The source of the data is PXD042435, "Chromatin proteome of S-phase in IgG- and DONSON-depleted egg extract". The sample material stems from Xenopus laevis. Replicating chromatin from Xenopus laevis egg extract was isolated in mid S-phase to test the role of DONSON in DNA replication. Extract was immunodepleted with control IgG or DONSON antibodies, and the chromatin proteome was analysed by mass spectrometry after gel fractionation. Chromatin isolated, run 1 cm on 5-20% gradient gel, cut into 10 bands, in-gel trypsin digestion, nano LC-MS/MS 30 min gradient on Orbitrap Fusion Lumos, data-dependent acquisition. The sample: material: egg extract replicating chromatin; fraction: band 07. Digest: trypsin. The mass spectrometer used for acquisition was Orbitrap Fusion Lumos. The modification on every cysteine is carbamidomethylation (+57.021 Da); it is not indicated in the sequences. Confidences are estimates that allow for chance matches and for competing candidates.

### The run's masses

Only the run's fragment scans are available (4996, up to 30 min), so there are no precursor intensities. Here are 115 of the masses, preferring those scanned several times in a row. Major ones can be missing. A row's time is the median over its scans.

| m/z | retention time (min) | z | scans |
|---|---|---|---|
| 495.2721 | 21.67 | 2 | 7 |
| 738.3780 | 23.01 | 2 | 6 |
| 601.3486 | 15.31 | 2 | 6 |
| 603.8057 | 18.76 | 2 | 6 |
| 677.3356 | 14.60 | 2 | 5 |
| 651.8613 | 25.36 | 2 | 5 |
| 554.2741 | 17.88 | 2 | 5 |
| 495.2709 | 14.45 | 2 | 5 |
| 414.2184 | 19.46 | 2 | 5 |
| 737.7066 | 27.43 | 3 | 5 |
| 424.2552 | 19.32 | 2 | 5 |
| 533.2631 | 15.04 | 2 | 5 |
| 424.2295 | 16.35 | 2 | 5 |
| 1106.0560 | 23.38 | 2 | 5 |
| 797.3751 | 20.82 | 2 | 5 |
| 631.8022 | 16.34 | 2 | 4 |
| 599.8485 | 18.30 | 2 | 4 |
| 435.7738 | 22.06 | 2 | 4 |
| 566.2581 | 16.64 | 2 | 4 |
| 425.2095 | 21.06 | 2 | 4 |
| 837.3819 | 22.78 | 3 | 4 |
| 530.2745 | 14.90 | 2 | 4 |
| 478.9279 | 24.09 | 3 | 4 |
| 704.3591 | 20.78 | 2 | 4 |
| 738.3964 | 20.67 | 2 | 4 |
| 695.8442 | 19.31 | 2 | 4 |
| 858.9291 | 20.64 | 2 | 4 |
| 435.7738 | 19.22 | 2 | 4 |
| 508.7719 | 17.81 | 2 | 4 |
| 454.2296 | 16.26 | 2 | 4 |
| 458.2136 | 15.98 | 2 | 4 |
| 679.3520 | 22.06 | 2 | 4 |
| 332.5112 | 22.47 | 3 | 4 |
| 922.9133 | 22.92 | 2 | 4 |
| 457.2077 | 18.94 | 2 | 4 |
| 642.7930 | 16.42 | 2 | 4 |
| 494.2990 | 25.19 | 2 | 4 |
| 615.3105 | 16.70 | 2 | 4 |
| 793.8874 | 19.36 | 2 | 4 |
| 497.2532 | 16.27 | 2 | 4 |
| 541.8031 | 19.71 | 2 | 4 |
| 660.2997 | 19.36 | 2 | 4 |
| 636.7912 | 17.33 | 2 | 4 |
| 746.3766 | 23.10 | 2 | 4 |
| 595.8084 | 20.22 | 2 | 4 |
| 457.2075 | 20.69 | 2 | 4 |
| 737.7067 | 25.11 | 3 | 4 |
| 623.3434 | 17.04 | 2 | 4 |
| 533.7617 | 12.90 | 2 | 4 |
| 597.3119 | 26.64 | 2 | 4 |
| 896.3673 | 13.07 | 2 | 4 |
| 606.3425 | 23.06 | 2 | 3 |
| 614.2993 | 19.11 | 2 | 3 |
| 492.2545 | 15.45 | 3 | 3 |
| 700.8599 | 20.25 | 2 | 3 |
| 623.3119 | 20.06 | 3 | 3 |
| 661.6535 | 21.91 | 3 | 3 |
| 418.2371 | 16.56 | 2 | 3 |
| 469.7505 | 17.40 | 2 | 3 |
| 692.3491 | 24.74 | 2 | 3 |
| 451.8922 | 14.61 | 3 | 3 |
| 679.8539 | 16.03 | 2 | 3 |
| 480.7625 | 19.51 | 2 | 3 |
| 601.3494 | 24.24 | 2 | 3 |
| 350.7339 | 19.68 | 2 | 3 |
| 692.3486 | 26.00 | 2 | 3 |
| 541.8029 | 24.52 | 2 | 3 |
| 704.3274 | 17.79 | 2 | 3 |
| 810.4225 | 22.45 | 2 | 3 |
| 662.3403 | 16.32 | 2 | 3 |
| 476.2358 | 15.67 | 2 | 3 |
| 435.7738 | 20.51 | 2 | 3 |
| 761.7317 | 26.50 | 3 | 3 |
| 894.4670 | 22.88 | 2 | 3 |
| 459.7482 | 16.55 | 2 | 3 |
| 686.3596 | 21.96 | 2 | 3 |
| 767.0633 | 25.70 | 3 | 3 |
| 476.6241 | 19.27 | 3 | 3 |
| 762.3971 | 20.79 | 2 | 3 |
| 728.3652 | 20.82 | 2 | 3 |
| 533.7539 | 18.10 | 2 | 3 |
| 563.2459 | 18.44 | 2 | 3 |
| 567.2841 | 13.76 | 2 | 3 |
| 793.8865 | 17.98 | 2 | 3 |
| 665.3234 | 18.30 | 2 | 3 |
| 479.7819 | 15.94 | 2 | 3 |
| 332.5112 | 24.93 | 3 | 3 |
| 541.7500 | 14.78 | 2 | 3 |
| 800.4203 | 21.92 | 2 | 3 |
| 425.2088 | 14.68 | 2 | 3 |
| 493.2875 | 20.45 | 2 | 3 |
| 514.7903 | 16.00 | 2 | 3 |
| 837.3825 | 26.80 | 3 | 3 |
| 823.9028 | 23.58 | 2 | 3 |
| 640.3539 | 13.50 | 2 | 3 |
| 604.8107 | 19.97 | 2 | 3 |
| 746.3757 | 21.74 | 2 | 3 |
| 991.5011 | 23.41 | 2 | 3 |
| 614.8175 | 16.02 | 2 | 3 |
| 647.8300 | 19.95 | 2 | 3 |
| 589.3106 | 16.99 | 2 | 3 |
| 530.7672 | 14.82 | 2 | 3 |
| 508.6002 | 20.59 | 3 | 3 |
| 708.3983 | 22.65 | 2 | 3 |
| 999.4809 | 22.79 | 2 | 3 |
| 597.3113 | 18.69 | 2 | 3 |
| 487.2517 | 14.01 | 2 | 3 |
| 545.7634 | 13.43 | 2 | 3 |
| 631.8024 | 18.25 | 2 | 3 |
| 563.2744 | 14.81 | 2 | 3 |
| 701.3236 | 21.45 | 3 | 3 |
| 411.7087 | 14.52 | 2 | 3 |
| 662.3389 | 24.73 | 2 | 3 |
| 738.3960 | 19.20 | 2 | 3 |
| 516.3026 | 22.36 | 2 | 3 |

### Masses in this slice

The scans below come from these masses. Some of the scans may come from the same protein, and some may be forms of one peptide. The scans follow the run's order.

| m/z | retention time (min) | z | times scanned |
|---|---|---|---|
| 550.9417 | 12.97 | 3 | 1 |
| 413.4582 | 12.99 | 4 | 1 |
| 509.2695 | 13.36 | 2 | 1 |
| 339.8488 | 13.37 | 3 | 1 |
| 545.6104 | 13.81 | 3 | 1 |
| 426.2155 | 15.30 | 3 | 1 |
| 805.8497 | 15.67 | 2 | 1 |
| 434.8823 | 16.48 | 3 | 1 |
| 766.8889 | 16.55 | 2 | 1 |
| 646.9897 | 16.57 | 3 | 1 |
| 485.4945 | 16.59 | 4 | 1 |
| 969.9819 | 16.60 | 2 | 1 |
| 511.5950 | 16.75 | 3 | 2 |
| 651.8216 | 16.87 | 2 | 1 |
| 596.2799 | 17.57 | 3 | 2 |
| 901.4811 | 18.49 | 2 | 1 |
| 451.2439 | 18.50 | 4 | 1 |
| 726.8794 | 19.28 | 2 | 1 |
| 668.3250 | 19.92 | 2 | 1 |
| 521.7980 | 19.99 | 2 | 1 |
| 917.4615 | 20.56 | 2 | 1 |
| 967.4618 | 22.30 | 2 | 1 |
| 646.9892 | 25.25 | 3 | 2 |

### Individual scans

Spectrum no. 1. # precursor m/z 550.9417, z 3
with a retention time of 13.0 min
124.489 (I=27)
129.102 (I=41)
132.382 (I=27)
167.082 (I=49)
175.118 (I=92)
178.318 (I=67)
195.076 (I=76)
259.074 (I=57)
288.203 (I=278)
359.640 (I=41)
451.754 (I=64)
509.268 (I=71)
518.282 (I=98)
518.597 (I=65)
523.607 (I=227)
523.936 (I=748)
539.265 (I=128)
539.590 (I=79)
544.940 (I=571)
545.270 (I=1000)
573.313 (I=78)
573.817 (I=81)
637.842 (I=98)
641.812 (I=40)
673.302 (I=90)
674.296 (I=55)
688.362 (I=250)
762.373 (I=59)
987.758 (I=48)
Fragment matches:
- precursor-17(3+), 545.270
- precursor-18(3+), 544.940
- y(2), 288.203
- y(11)(2+), 688.362
- y(10)(2+), 637.842
- y(1), 175.118
- b(11)-18(2+), 673.302
- y(9)(2+) iso1, 573.817
- y(9)(2+), 573.313
- y(8)(2+), 509.268
- y(7)(2+), 451.754
- b(2)-17, 259.074
Interpretation: QM[Oxidation]TEKDREVTEIR, firm, 99%
From: Lamin-B3 (lmnb3.L, P10999)

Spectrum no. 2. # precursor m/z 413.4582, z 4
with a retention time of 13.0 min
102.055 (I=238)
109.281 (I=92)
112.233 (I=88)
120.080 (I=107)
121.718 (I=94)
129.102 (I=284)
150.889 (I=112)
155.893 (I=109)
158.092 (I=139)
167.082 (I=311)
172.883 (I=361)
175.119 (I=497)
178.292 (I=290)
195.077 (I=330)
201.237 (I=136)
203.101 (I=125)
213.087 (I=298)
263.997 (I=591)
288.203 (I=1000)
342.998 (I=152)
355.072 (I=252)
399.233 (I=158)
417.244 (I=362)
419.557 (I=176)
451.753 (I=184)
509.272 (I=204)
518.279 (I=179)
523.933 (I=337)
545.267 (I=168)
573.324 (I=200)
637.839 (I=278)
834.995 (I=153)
The same neutral mass as scan 1, at another charge and at about the same time. Shared peaks include that scan's y(1), y(2), y(7)(2+), y(8)(2+), y(9)(2+) and y(10)(2+).
Fragment matches:
- y(2), 288.203
- y(1), 175.119
- y(3), 417.244
- y(10)(2+), 637.839
- imm. E, 102.055
- y(8)(2+), 509.272
- y(9)(2+), 573.324
- y(7)(2+), 451.753
- y(3)-18, 399.233
- y(1)-17, 158.092
Interpretation: QM[Oxidation]TEKDREVTEIR, firm, 99%
From: Lamin-B3 (lmnb3.L, P10999)

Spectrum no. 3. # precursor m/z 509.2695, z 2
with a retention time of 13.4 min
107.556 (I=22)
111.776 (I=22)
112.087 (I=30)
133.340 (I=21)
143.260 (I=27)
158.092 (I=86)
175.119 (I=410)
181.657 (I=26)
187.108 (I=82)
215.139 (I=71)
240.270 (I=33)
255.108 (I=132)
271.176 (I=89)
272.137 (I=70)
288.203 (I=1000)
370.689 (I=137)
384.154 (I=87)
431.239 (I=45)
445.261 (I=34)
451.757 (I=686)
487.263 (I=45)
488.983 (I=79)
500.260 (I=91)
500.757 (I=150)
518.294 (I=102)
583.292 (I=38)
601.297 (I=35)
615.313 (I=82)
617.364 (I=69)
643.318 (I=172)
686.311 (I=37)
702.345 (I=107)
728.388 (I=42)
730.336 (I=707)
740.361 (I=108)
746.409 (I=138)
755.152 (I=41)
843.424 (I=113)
Against scan 1, this peptide measures about 633.28 Da lighter. Recurring here: scan 1's y(1), y(2) and y(7)(2+).
Fragment matches:
- y(2), 288.203
- b(6), 730.336
- y(7)(2+), 451.757
- y(1), 175.119
- precursor-17(2+), 500.757
- y(6), 746.409
- b(2)-17, 255.108
- b(7), 843.424
- a(6), 702.345
- y(4), 518.294
- precursor-18(2+), 500.260
- y(2)-17, 271.176
- b(3)-17, 384.154
- y(1)-17, 158.092
- b(2), 272.137
- y(5), 617.364
- y(6)-18, 728.388
- b(5)-18, 583.292
- b(5), 601.297
- imm. R-17, 112.087
Interpretation: DREVTEIR, firm, 99%
From: Lamin-B3 (lmnb3.L, P10999)

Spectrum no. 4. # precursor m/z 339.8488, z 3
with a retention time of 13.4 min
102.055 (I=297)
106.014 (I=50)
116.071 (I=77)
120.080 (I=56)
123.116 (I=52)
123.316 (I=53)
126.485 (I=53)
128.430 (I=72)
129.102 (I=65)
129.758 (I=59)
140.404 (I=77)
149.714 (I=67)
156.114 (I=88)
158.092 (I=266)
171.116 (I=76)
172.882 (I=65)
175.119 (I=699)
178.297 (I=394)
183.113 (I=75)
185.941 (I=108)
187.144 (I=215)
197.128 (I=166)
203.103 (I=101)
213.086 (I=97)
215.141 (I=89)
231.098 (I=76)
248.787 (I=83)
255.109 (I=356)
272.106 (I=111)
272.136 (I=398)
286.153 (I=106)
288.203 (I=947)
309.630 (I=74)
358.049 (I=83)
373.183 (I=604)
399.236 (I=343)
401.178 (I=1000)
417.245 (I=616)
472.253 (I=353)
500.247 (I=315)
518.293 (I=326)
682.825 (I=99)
The same neutral mass as scan 3, at another charge and at about the same time. Shared peaks include scan 3's b(2), y(1), y(2) and y(4).
Fragment matches:
- b(3), 401.178
- y(2), 288.203
- y(1), 175.119
- y(3), 417.245
- a(3), 373.183
- b(2), 272.136
- b(2)-17, 255.109
- a(4), 472.253
- y(3)-18, 399.236
- y(4), 518.293
- b(4), 500.247
- imm. E, 102.055
- y(1)-17, 158.092
- int. RE, 286.153
- int. TE-28, 203.103
- int. TE-18, 213.086
- int. TE, 231.098
Interpretation: DREVTEIR, firm, 99%
From: Lamin-B3 (lmnb3.L, P10999)

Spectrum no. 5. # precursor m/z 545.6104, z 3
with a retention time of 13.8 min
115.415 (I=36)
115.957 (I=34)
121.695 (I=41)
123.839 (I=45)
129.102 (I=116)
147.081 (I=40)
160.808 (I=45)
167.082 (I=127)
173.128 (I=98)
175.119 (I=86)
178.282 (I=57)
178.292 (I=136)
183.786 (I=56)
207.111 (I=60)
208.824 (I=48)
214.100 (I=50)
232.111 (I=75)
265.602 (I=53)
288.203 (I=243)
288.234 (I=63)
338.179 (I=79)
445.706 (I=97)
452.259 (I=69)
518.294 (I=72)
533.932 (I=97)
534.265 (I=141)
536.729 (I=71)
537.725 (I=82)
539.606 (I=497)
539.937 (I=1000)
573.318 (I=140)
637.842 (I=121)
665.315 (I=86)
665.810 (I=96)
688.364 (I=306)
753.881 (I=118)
Compared with scan 1, this peptide measures about 15.99 Da lighter. Shared peaks include that scan's y(1), y(2), y(9)(2+), y(10)(2+) and y(11)(2+).
Fragment matches:
- precursor-17(3+), 539.937
- precursor-18(3+), 539.606
- y(11)(2+), 688.364
- y(2), 288.203
- y(9)(2+), 573.318
- y(10)(2+), 637.842
- y(12)(2+), 753.881
- b(11)-17(2+), 665.810
- y(1), 175.119
- b(11)-18(2+), 665.315
- a(2), 232.111
- y(4), 518.294
Interpretation: QMTEKDREVTEIR, firm, 99%
From: Lamin-B3 (lmnb3.L, P10999)

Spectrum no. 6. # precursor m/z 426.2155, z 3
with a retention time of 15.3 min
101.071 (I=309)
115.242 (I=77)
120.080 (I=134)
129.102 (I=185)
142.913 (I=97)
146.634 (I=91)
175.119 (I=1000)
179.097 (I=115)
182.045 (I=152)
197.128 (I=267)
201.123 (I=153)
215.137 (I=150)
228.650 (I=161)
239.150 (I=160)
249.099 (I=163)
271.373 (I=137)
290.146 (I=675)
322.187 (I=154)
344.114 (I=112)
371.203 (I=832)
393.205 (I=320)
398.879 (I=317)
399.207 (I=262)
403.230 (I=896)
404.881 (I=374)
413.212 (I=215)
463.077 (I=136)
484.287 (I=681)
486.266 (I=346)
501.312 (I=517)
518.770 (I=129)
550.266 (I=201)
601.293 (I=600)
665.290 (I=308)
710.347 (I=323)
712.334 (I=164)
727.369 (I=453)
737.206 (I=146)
Fragment matches:
- y(1), 175.119
- y(3), 403.230
- b(3), 371.203
- b(4), 484.287
- y(2), 290.146
- y(5)-64, 601.293
- b(6), 727.369
- precursor-64(3+), 404.881
- y(4)-64, 486.266
- b(6)-17, 710.347
- imm. Q, 101.071
- y(5), 665.290
- y(4), 550.266
- b(2)-17, 239.150
- b(2)-17(2+), 120.080
Interpretation: VRDLQDM[Oxidation]LDR, firm, 99%
From: Lamin-B3 (lmnb3.L, P10999)

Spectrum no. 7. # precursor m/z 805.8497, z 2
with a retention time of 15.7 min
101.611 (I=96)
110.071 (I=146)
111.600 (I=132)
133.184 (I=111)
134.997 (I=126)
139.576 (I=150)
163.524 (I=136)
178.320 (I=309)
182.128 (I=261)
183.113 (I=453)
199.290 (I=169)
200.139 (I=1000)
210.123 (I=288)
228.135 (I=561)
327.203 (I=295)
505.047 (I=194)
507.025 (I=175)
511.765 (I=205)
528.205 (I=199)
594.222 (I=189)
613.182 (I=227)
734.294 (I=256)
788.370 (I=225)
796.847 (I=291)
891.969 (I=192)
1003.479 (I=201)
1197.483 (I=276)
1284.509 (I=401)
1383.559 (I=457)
Fragment matches:
- a(2), 200.139
- b(2), 228.135
- y(13), 1383.559
- y(12), 1284.509
- b(3), 327.203
- precursor-18(2+), 796.847
- b(2)-18, 210.123
- y(11), 1197.483
- y(7), 734.294
- imm. H, 110.071
Interpretation: QVVSSDFNSDTHSST, good, 85%
From: Glyceraldehyde-3-phosphate dehydrogenase (XELAEV_18000200mg, A0A974GYV3)

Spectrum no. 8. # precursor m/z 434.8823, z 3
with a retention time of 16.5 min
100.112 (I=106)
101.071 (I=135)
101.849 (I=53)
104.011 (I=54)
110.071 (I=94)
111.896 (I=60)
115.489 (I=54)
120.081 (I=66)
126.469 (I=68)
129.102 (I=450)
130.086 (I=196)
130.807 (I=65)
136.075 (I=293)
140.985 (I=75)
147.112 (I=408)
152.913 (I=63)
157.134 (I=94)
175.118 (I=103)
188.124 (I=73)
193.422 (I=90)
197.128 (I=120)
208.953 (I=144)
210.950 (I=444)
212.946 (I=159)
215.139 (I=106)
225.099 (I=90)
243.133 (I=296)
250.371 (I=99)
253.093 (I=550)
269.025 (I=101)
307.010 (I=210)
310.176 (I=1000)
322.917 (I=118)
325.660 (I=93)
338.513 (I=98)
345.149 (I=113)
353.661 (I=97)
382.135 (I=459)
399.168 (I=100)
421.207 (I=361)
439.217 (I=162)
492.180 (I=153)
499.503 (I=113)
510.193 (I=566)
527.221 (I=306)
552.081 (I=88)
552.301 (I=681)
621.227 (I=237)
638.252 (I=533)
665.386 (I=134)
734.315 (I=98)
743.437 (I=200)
Fragment matches:
- y(2), 310.176
- y(4), 552.301
- b(4), 510.193
- b(2), 253.093
- b(5), 638.252
- b(3), 382.135
- y(1)-18, 129.102
- y(1), 147.112
- y(3)-18, 421.207
- int. LE, 243.133
- imm. Y, 136.075
- b(5)-17, 621.227
- y(1)-17, 130.086
- y(3), 439.217
- b(4)-18, 492.180
- imm. Q, 101.071
- y(5), 665.386
- int. LE-28, 215.139
- b(6)-17, 734.315
- imm. H, 110.071
- a(2), 225.099
Interpretation: DHEQQILEYK, firm, 99%
From: Lamin-B3 (lmnb3.L, P10999)

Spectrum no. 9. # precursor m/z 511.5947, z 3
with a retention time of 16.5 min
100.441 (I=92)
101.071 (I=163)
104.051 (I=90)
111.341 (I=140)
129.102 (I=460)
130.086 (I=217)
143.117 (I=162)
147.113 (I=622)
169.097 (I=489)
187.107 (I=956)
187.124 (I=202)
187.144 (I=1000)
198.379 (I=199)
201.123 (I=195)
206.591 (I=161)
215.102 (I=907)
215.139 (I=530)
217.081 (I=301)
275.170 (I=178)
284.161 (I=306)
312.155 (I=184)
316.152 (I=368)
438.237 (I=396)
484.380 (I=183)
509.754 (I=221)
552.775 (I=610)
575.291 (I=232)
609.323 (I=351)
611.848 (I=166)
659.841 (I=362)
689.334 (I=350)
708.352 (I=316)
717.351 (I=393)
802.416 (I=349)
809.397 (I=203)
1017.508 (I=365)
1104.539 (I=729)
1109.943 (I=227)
Fragment matches:
- int. TL-28, 187.144
- a(2), 187.107
- b(2), 215.102
- y(9), 1104.539
- y(1), 147.113
- y(9)(2+), 552.775
- int. TL, 215.139
- y(1)-18, 129.102
- y(3), 438.237
- y(12)(2+), 717.351
- b(3), 316.152
- y(8), 1017.508
- y(11)(2+), 659.841
- y(10)(2+), 609.323
- y(5), 689.334
- y(6), 802.416
- y(12)-18(2+), 708.352
- int. DT, 217.081
- y(4), 575.291
- y(1)-17, 130.086
- int. LS, 201.123
- y(2), 275.170
- imm. Q, 101.071
Interpretation: VDTLSSQLNHYQK, firm, 99%
From: Lamin-B3 (lmnb3.L, P10999)

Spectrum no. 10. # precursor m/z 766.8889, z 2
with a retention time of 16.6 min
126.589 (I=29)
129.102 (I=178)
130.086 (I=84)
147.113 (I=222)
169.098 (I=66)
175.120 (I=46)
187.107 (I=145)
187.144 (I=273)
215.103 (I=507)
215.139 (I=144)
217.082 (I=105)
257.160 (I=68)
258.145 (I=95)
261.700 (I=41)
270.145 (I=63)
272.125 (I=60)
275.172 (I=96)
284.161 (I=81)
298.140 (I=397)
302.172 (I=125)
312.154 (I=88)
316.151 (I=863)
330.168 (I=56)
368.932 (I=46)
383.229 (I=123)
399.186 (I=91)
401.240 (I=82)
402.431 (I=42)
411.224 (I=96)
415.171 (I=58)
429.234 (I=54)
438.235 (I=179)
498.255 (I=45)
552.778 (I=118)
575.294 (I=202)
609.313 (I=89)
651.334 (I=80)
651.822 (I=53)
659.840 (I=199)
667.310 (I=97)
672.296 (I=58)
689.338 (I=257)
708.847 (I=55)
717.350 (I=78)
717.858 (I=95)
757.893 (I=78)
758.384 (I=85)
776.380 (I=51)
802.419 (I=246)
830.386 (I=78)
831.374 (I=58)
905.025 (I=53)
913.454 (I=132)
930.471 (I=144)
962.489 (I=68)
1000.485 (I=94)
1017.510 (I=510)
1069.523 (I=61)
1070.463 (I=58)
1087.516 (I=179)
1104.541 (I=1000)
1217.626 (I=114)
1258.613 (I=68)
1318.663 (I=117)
Same neutral mass as scan 9, in a different charge state and at about the same time. Shared peaks include scan 9's y(5), y(6), y(8), y(9), y(9)(2+), y(10)(2+), y(11)(2+) and y(12)(2+).
Fragment matches:
- y(9), 1104.541
- b(3), 316.151
- y(8), 1017.510
- b(2), 215.103
- b(3)-18, 298.140
- int. TL-28, 187.144
- y(5), 689.338
- y(6), 802.419
- y(1), 147.113
- y(4), 575.294
- y(11)(2+), 659.840
- y(9)-17, 1087.516
- y(3), 438.235
- y(1)-18, 129.102
- a(2), 187.107
- int. TL, 215.139
- y(7), 930.471
- y(7)-17, 913.454
- int. TLS, 302.172
- y(9)(2+), 552.778
- y(11), 1318.663
- y(10), 1217.626
- int. DT, 217.082
- b(4)-18, 411.224
- y(2), 275.172
- y(2)-17, 258.145
- y(12)(2+) iso1, 717.858
- y(8)-17, 1000.485
- y(10)(2+), 609.313
- int. DTL-18, 312.154
- y(1)-17, 130.086
- a(4), 401.240
- int. TLS-18, 284.161
- y(12)(2+), 717.350
- b(11), 1258.613
- y(2)-18, 257.160
- int. NHY, 415.171
- int. DTL, 330.168
- y(12)-17(2+), 708.847
- b(4), 429.234
- b(5)-18, 498.255
Interpretation: VDTLSSQLNHYQK, firm, 99%
From: Lamin-B3 (lmnb3.L, P10999)

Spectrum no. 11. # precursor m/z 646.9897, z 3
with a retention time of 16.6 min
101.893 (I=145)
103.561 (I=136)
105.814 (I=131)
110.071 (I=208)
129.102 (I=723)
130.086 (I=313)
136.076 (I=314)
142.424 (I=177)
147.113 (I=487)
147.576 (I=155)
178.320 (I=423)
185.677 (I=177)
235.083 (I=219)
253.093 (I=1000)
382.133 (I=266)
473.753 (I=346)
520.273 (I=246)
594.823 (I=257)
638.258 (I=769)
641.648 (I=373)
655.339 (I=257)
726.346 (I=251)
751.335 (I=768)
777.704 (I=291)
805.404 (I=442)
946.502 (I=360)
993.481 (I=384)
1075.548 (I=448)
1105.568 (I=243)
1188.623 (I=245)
Compared with scan 8, the neutral mass is about 636.32 Da heavier. Recurring here: that scan's b(2), b(3), b(5) and y(1). Moved by the same mass: that scan's y(2) to 946.502 (y(7) here), y(3) to 1075.548 (y(8) here), y(4) to 1188.623 (y(9) here).
Fragment matches:
- b(2), 253.093
- b(5), 638.258
- b(6), 751.335
- y(1)-18, 129.102
- y(1), 147.113
- y(8), 1075.548
- b(8), 993.481
- y(7), 946.502
- y(7)(2+), 473.753
- imm. Y, 136.076
- y(1)-17, 130.086
- b(3), 382.133
- y(9)(2+), 594.823
- y(5), 655.339
- y(9), 1188.623
- b(2)-18, 235.083
- imm. H, 110.071
Interpretation: DHEQQILEYKEHLEK, firm, 99%
From: Lamin-B3 (lmnb3.L, P10999)

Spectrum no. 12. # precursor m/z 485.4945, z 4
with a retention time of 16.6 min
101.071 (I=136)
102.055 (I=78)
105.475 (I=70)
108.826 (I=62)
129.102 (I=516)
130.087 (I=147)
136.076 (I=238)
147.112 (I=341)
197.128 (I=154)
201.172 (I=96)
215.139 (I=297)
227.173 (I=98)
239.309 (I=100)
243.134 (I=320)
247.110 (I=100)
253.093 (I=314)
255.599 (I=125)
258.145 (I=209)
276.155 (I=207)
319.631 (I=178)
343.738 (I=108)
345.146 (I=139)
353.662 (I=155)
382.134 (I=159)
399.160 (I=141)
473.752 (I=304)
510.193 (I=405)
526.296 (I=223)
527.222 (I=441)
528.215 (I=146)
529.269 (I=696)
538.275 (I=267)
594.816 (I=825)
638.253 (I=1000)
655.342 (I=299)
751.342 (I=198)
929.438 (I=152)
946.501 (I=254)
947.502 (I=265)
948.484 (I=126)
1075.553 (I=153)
The same neutral mass as scan 11, in a different charge state and at about the same time. The peaks in common include that scan's b(5), b(6), y(1), y(5), y(7), y(7)(2+), y(8) and y(9)(2+).
Fragment matches:
- b(5), 638.253
- y(9)(2+), 594.816
- y(8)-18(2+), 529.269
- y(1)-18, 129.102
- b(4), 510.193
- y(1), 147.112
- int. LE, 243.134
- b(2), 253.093
- y(7)(2+), 473.752
- y(5), 655.342
- int. LE-28, 215.139
- y(8)(2+), 538.275
- y(7) iso1, 947.502
- y(7), 946.501
- imm. Y, 136.076
- y(4), 526.296
- y(2)-18, 258.145
- y(2), 276.155
- b(6), 751.342
- b(5)(2+), 319.631
- b(3), 382.134
- y(8), 1075.553
- y(1)-17, 130.087
- imm. Q, 101.071
- b(4)(2+), 255.599
- int. IL, 227.173
- imm. E, 102.055
Interpretation: DHEQQILEYKEHLEK, firm, 99%
From: Lamin-B3 (lmnb3.L, P10999)

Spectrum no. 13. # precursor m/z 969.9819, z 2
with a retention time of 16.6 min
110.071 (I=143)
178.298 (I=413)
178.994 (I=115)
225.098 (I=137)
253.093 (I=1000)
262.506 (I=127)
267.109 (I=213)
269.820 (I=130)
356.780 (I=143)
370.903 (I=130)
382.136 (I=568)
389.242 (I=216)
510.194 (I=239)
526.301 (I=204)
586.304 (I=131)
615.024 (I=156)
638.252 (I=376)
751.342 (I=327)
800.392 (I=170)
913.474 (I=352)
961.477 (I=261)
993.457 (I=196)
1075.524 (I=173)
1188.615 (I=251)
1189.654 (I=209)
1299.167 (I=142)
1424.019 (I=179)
The same neutral mass as scan 12, in a different charge state and at about the same time. Shared peaks include scan 12's b(2), b(3), b(4), b(5), b(6) and y(4).
Fragment matches:
- b(2), 253.093
- b(3), 382.136
- b(5), 638.252
- b(6), 751.342
- precursor-17(2+), 961.477
- y(9), 1188.615
- b(4), 510.194
- y(3), 389.242
- int. HE, 267.109
- y(4), 526.301
- b(8), 993.457
- y(8), 1075.524
- imm. H, 110.071
- a(2), 225.098
- y(9)-17(2+), 586.304
Interpretation: DHEQQILEYKEHLEK, firm, 99%
From: Lamin-B3 (lmnb3.L, P10999)

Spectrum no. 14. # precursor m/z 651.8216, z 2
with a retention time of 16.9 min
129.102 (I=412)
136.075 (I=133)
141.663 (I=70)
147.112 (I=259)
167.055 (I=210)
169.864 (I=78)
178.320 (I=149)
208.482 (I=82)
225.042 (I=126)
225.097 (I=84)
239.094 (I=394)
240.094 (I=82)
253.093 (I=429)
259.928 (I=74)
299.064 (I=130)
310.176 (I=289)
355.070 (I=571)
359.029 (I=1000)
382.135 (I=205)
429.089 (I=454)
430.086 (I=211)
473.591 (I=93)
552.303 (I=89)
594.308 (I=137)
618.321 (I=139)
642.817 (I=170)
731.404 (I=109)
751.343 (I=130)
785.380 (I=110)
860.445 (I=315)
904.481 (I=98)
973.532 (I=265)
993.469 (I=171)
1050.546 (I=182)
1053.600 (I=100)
Same neutral mass as scan 8, at another charge and at about the same time. Recurring here: that scan's b(2), b(3), y(1), y(2) and y(4).
Fragment matches:
- b(2), 253.093
- y(1)-18, 129.102
- y(2), 310.176
- y(1), 147.112
- b(3), 382.135
- y(8), 1050.546
- b(8), 993.469
- precursor-18(2+), 642.817
- y(9)(2+), 594.308
- imm. Y, 136.075
- b(6), 751.343
- y(7)-17, 904.481
- y(4), 552.303
- a(2), 225.097
Interpretation: DHEQQILEYK, firm, 99%
From: Lamin-B3 (lmnb3.L, P10999)
Probably mixed in: NSKIEISELNR, 2+, precursor 651.85. Ions: y(5) 618.321, y(6) 731.404, y(7) 860.445, y(8) 973.532

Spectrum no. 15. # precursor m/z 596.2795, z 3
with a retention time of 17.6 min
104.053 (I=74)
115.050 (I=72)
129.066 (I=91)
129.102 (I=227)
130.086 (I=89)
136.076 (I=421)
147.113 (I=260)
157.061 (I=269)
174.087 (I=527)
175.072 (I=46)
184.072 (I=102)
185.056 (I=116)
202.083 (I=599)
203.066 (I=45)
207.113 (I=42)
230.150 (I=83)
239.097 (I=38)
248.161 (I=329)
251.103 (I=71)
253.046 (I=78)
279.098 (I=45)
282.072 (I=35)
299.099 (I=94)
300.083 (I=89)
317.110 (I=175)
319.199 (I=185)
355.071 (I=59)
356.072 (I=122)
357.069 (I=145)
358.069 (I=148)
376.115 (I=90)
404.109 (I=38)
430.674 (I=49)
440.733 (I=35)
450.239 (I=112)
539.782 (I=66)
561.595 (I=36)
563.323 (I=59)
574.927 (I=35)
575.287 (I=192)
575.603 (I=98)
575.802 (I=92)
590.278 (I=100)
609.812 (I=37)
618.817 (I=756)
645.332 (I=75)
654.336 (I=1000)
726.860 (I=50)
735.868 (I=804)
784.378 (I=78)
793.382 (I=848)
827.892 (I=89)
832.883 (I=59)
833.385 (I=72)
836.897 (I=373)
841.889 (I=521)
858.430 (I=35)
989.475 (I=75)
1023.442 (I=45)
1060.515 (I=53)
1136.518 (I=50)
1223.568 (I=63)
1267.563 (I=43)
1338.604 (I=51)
Fragment matches:
- y(12)(2+), 654.336
- y(14)(2+), 793.382
- y(13)(2+), 735.868
- y(11)(2+), 618.817
- b(2), 202.083
- a(2), 174.087
- imm. Y, 136.076
- y(15)(2+), 836.897
- y(2), 248.161
- y(1), 147.113
- y(1)-18, 129.102
- y(3), 319.199
- b(3), 317.110
- b(2)-17, 185.056
- y(4), 450.239
- b(2)-18, 184.072
- precursor-18(3+), 590.278
- b(3)-18, 299.099
- y(1)-17, 130.086
- y(15)-18(2+), 827.892
- b(3)-17, 300.083
- y(2)-18, 230.150
- y(14)-18(2+), 784.378
- y(12)-18(2+), 645.332
- imm. M, 104.053
- int. DY-28, 251.103
- y(9)(2+), 539.782
- y(5), 563.323
- y(13)-18(2+), 726.860
- int. SD-28, 175.072
- int. SD, 203.066
- int. DY, 279.098
- y(11)-18(2+), 609.812
Interpretation: NSDYASATREEIMATK, firm, 99%
From: Lamin-B3 (lmnb3.L, P10999)

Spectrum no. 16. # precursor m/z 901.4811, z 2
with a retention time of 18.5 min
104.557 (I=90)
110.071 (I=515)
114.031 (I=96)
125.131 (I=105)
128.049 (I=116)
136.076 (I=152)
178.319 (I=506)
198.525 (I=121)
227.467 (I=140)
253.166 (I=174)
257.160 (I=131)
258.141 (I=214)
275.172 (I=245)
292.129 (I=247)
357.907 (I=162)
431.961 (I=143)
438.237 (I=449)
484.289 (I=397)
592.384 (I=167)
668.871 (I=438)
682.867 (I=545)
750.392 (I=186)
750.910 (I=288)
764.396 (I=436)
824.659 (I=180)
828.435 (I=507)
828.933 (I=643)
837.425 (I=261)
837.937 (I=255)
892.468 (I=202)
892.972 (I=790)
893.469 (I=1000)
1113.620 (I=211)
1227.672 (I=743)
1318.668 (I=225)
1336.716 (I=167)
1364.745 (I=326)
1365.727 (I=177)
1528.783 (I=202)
Relative to scan 10, the neutral mass is about 269.18 Da heavier. Recurring here: scan 10's y(2), y(3) and y(11). Shifted by that mass: scan 10's b(2) to 484.289 (b(4) here).
Fragment matches:
- precursor-17(2+) iso1, 893.469
- precursor-17(2+), 892.972
- b(11), 1227.672
- b(14)(2+) iso1, 828.933
- b(12)(2+), 682.867
- imm. H, 110.071
- b(14)(2+), 828.435
- y(3), 438.237
- b(13)(2+), 764.396
- b(4), 484.289
- b(12), 1364.745
- int. YQ, 292.129
- y(2), 275.172
- y(11), 1318.668
- y(2)-17, 258.141
- b(10), 1113.620
- precursor-18(2+), 892.468
- b(2)-17, 253.166
- imm. Y, 136.076
- y(2)-18, 257.160
Interpretation: LRVDTLSSQLNHYQK, good, 90%
From: Lamin-B3 (lmnb3.L, P10999)

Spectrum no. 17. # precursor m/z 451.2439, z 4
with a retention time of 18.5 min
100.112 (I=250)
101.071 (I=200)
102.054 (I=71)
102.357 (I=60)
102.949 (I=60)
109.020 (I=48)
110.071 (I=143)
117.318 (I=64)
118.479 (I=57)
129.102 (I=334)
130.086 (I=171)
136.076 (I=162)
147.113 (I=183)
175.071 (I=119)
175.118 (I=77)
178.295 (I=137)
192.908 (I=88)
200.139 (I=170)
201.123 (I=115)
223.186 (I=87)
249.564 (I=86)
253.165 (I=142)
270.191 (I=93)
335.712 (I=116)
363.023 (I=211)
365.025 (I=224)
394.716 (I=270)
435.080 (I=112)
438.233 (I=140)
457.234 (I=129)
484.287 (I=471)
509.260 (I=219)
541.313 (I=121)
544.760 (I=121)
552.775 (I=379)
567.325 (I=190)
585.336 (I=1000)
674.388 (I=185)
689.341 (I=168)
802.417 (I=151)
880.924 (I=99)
Compared with scan 10, this peptide measures about 269.18 Da heavier. Shared peaks include scan 10's y(1), y(3), y(5), y(6) and y(9)(2+). Shifted by that mass: that scan's b(2) to 484.287 (b(4) here), b(3) to 585.336 (b(5) here).
Fragment matches:
- b(5), 585.336
- b(4), 484.287
- y(9)(2+), 552.775
- y(1)-18, 129.102
- y(8)(2+), 509.260
- imm. Q, 101.071
- b(5)-18, 567.325
- y(1), 147.113
- y(1)-17, 130.086
- y(5), 689.341
- imm. Y, 136.076
- y(6), 802.417
- imm. H, 110.071
- b(2)-17, 253.165
- y(3), 438.233
- y(7)-17(2+), 457.234
- int. SS, 175.071
- int. LS, 201.123
- b(2), 270.191
Interpretation: LRVDTLSSQLNHYQK, firm, 99%
From: Lamin-B3 (lmnb3.L, P10999)

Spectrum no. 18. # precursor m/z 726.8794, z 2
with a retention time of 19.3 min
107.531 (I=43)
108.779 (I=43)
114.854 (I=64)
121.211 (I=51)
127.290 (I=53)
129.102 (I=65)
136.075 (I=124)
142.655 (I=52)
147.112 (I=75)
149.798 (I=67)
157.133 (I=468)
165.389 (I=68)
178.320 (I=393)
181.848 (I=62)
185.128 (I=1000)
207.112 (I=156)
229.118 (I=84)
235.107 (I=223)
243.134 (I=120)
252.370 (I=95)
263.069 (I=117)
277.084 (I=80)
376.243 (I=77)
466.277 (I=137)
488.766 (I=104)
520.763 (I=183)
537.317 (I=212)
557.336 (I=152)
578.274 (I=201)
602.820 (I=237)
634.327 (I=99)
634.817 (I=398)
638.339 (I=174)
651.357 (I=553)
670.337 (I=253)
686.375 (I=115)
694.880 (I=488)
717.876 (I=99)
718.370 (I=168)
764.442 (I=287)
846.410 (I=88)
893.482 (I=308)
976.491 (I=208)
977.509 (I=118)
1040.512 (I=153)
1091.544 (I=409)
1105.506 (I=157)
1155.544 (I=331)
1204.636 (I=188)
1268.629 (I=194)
Fragment matches:
- b(2), 185.128
- y(5), 651.357
- precursor-64(2+), 694.880
- a(2), 157.133
- y(9)-64, 1091.544
- y(10)(2+), 634.817
- y(9), 1155.544
- y(7), 893.482
- y(6), 764.442
- y(11)(2+), 670.337
- y(10)-64(2+), 602.820
- int. AY, 235.107
- y(4), 537.317
- y(9)(2+), 578.274
- y(10), 1268.629
- y(10)-64, 1204.636
- y(8)(2+), 520.763
- y(11)-64(2+), 638.339
- precursor-17(2+), 718.370
- int. AY-28, 207.112
- y(8), 1040.512
- y(3), 466.277
- imm. Y, 136.075
- int. EI, 243.134
- int. DM[Oxidation], 263.069
- y(8)-64(2+), 488.766
- precursor-18(2+), 717.876
- y(5)-17, 634.327
- int. LD, 229.118
- int. M[Oxidation]E, 277.084
- y(1), 147.112
- y(1)-18, 129.102
Interpretation: LALDM[Oxidation]EINAYRK, firm, 99%
From: Lamin-B3 (lmnb3.L, P10999) (or a close relative)

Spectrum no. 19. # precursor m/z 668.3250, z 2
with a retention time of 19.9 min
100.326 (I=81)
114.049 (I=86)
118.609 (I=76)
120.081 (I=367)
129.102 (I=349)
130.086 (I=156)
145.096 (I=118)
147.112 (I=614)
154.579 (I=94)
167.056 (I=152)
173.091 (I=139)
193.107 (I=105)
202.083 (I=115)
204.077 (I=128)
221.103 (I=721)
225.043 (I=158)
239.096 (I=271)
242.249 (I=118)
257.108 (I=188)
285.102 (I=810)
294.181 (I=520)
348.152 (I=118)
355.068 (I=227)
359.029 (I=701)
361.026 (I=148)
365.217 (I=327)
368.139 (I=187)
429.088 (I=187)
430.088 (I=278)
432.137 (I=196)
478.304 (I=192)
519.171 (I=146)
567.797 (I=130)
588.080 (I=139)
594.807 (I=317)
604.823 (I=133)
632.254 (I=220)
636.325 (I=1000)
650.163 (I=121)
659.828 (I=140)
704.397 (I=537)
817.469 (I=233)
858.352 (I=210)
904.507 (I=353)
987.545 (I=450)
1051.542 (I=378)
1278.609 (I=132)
Fragment matches:
- precursor-64(2+), 636.325
- b(2), 285.102
- b(2)-64, 221.103
- y(1), 147.112
- y(6), 704.397
- y(2), 294.181
- y(9)-64, 987.545
- y(9), 1051.542
- imm. F, 120.081
- y(8), 904.507
- y(1)-18, 129.102
- y(3), 365.217
- y(10)(2+), 594.807
- y(7), 817.469
- b(5), 632.254
- b(7), 858.352
- b(3), 432.137
- y(4), 478.304
- a(2), 257.108
- b(3)-64, 368.139
- y(1)-17, 130.086
- b(4), 519.171
Interpretation: M[Oxidation]HM[Oxidation]SLPEIAFK, firm, 99%
From: Lamin-B3 (lmnb3.L, P10999)

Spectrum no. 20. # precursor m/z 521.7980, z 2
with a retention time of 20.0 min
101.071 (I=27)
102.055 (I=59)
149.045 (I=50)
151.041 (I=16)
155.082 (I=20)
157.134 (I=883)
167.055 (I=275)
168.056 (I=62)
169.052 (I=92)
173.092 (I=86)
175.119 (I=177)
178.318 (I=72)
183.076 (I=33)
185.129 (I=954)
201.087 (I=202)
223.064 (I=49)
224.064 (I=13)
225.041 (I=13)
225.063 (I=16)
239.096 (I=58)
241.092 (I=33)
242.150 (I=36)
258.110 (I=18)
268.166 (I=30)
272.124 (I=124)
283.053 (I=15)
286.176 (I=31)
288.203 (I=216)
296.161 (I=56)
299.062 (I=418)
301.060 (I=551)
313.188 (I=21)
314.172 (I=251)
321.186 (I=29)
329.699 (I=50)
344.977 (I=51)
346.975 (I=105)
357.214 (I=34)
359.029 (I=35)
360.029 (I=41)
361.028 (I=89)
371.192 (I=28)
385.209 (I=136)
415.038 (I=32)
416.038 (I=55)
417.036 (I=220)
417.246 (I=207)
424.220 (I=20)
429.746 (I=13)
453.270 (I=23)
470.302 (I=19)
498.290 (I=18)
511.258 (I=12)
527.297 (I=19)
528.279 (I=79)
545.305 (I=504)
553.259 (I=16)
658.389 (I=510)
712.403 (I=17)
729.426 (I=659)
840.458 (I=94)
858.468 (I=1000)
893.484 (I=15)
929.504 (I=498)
Fragment matches:
- y(7), 858.468
- b(2), 185.129
- a(2), 157.134
- y(6), 729.426
- y(5), 658.389
- y(4), 545.305
- y(8), 929.504
- b(3), 314.172
- y(2), 288.203
- y(3), 417.246
- int. AE, 201.087
- y(1), 175.119
- b(4), 385.209
- int. AEA, 272.124
- y(7)-18, 840.458
- int. AE-28, 173.092
- y(4)-17, 528.279
- imm. E, 102.055
- b(3)-18, 296.161
- y(5)(2+), 329.699
- int. LQ, 242.150
- a(4), 357.214
- int. AE-18, 183.076
- a(3), 286.176
- y(5)-17(2+), 321.186
- int. LQE, 371.192
- imm. Q, 101.071
- int. ALQ, 313.188
- y(4)-18, 527.297
- int. QE, 258.110
- b(5), 498.290
- y(6)-17, 712.403
Interpretation: LAEALQELR, firm, 99%
From: Lamin-B3 (lmnb3.L, P10999)

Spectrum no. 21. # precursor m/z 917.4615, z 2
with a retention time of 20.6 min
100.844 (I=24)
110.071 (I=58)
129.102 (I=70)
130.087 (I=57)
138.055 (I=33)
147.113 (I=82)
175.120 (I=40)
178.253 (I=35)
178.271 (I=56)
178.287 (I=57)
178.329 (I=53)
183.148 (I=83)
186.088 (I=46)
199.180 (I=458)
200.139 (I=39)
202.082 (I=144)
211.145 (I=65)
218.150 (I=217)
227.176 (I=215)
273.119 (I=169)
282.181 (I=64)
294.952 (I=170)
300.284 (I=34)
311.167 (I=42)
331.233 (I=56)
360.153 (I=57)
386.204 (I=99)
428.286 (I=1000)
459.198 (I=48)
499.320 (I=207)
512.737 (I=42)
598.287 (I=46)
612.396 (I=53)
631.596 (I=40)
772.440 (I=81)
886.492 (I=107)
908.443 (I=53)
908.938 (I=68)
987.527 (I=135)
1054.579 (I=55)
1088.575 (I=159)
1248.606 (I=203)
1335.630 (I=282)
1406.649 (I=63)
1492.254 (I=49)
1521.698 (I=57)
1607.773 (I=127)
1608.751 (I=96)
Fragment matches:
- y(4), 428.286
- a(2), 199.180
- y(12), 1335.630
- y(2), 218.150
- b(2), 227.176
- y(5), 499.320
- y(11), 1248.606
- int. SNA, 273.119
- y(10), 1088.575
- int. SN, 202.082
- y(9), 987.527
- y(15), 1607.773
- y(8), 886.492
- int. ISNA, 386.204
- int. PL-28, 183.148
- y(1), 147.113
- y(7), 772.440
- y(1)-18, 129.102
- precursor-17(2+), 908.938
- int. PL, 211.145
- int. LAP, 282.181
- b(13), 1406.649
- y(1)-17, 130.087
- int. SNAS, 360.153
- y(3), 331.233
- precursor-18(2+), 908.443
- y(6), 612.396
- int. NCLA, 459.198
- int. NA, 186.088
- y(2)-18, 200.139
Interpretation: IISNASCTTNCLAPLAK, firm, 99%
From: Glyceraldehyde-3-phosphate dehydrogenase (XELAEV_18000200mg, A0A974GYV3)

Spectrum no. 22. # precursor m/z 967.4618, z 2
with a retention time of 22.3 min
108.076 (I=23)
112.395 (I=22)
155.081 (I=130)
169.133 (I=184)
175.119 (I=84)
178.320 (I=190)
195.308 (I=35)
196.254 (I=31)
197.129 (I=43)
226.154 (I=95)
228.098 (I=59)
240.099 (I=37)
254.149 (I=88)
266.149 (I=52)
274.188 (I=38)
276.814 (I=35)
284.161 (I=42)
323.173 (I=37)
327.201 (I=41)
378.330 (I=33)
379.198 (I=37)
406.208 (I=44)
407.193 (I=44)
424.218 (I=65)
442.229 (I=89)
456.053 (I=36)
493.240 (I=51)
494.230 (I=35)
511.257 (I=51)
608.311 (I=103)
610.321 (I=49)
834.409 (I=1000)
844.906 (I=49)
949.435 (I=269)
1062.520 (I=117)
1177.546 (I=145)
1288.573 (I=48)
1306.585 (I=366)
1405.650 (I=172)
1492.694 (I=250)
Fragment matches:
- y(7), 834.409
- y(11), 1306.585
- y(8), 949.435
- y(13), 1492.694
- int. PV-28, 169.133
- y(12), 1405.650
- y(10), 1177.546
- int. GP, 155.081
- y(9), 1062.520
- y(5), 608.311
- b(5), 442.229
- int. GPV, 254.149
- y(1), 175.119
- b(5)-18, 424.218
- b(3)-18, 228.098
- int. PVS-18, 266.149
- b(6)-18, 511.257
- b(7)-18, 610.321
- y(15)(2+), 844.906
- y(11)-18, 1288.573
- int. PV, 197.129
- int. PVS, 284.161
- y(2), 274.188
Interpretation: STGPVSVEDIDPEGNYVR, firm, 99%
From: Lamin-B3 (lmnb3.L, P10999)

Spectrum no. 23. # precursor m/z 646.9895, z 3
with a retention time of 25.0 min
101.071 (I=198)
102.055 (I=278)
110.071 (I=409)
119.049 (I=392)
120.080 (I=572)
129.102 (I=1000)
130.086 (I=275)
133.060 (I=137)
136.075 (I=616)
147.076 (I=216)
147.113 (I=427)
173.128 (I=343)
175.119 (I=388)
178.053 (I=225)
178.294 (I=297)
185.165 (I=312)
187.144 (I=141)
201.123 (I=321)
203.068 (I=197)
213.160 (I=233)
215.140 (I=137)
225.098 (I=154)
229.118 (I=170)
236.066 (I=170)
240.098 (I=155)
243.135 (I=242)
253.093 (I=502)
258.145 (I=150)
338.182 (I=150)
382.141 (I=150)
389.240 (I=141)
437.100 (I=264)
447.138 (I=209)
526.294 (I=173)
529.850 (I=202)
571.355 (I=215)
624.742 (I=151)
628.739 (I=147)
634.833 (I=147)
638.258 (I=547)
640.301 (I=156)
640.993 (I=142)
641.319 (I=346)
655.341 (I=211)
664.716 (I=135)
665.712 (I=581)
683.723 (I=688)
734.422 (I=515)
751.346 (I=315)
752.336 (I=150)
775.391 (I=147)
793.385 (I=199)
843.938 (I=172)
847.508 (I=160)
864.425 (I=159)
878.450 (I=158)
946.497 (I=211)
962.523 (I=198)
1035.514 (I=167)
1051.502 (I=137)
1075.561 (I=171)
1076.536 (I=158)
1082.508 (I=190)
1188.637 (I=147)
Same precursor as scan 11, but 8 min later. Recurring here: that scan's b(3), b(5), b(6), y(1), y(5), y(7), y(8) and y(9).
Fragment matches:
- y(1)-18, 129.102
- imm. Y, 136.075
- b(5), 638.258
- b(2), 253.093
- y(1), 147.113
- imm. H, 110.071
- precursor-17(3+), 641.319
- b(6), 751.346
- imm. E, 102.055
- y(1)-17, 130.086
- y(5), 655.341
- y(7), 946.497
- imm. Q, 101.071
- y(4), 526.294
- y(13)(2+), 843.938
- y(8), 1075.561
- b(7), 864.425
- a(2), 225.098
- b(3), 382.141
- y(2)-18, 258.145
- y(9), 1188.637
- precursor-18(3+), 640.993
- y(3), 389.240
Interpretation: DHEQQILEYKEHLEK, firm, 99%
From: Lamin-B3 (lmnb3.L, P10999)

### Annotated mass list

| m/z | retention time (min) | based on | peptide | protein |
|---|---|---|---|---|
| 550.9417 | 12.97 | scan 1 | QM[Oxidation]TEKDREVTEIR | lmnb3.L |
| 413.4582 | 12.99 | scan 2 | QM[Oxidation]TEKDREVTEIR | lmnb3.L |
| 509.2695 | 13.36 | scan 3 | DREVTEIR | lmnb3.L |
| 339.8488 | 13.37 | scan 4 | DREVTEIR | lmnb3.L |
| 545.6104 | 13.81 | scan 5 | QMTEKDREVTEIR | lmnb3.L |
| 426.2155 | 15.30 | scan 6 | VRDLQDM[Oxidation]LDR | lmnb3.L |
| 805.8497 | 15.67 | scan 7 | QVVSSDFNSDTHSST | Glyceraldehyde-3-phosphate dehydrogenase (A0A974GYV3) |
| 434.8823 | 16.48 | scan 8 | DHEQQILEYK | lmnb3.L |
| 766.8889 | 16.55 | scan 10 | VDTLSSQLNHYQK | lmnb3.L |
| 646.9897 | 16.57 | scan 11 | DHEQQILEYKEHLEK | lmnb3.L |
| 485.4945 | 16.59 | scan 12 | DHEQQILEYKEHLEK | lmnb3.L |
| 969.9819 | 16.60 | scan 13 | DHEQQILEYKEHLEK | lmnb3.L |
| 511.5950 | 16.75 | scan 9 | VDTLSSQLNHYQK | lmnb3.L |
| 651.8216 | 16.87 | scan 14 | DHEQQILEYK | lmnb3.L |
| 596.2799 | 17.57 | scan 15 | NSDYASATREEIMATK | lmnb3.L |
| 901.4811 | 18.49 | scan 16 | LRVDTLSSQLNHYQK | lmnb3.L |
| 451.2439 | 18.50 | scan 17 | LRVDTLSSQLNHYQK | lmnb3.L |
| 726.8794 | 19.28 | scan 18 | LALDM[Oxidation]EINAYRK | lmnb3.L (or a close relative) |
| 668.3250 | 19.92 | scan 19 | M[Oxidation]HM[Oxidation]SLPEIAFK | lmnb3.L |
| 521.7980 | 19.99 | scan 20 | LAEALQELR | lmnb3.L |
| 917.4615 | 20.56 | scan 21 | IISNASCTTNCLAPLAK | Glyceraldehyde-3-phosphate dehydrogenase (A0A974GYV3) |
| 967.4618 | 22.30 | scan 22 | STGPVSVEDIDPEGNYVR | lmnb3.L |
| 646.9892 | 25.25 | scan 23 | DHEQQILEYKEHLEK | lmnb3.L |

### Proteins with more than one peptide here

- Scans 1, 2, 3, 4, 5, 6, 8, 9, 10, 11, 12, 13, 14, 15, 16, 17, 18, 19, 20, 22 and 23: 12 peptides of Lamin-B3 (lmnb3.L, P10999). These scans cover residues 240-248, 250-264, 280-310, 319-328, 336-348, 366-377, 437-454 and 473-483 of its 583 residues. 1 of the peptides could also come from a close relative.
- Scans 7 and 21: 2 peptides of Glyceraldehyde-3-phosphate dehydrogenase (XELAEV_18000200mg, A0A974GYV3). These scans cover residues 146-162 and 280-294 of its 294 residues.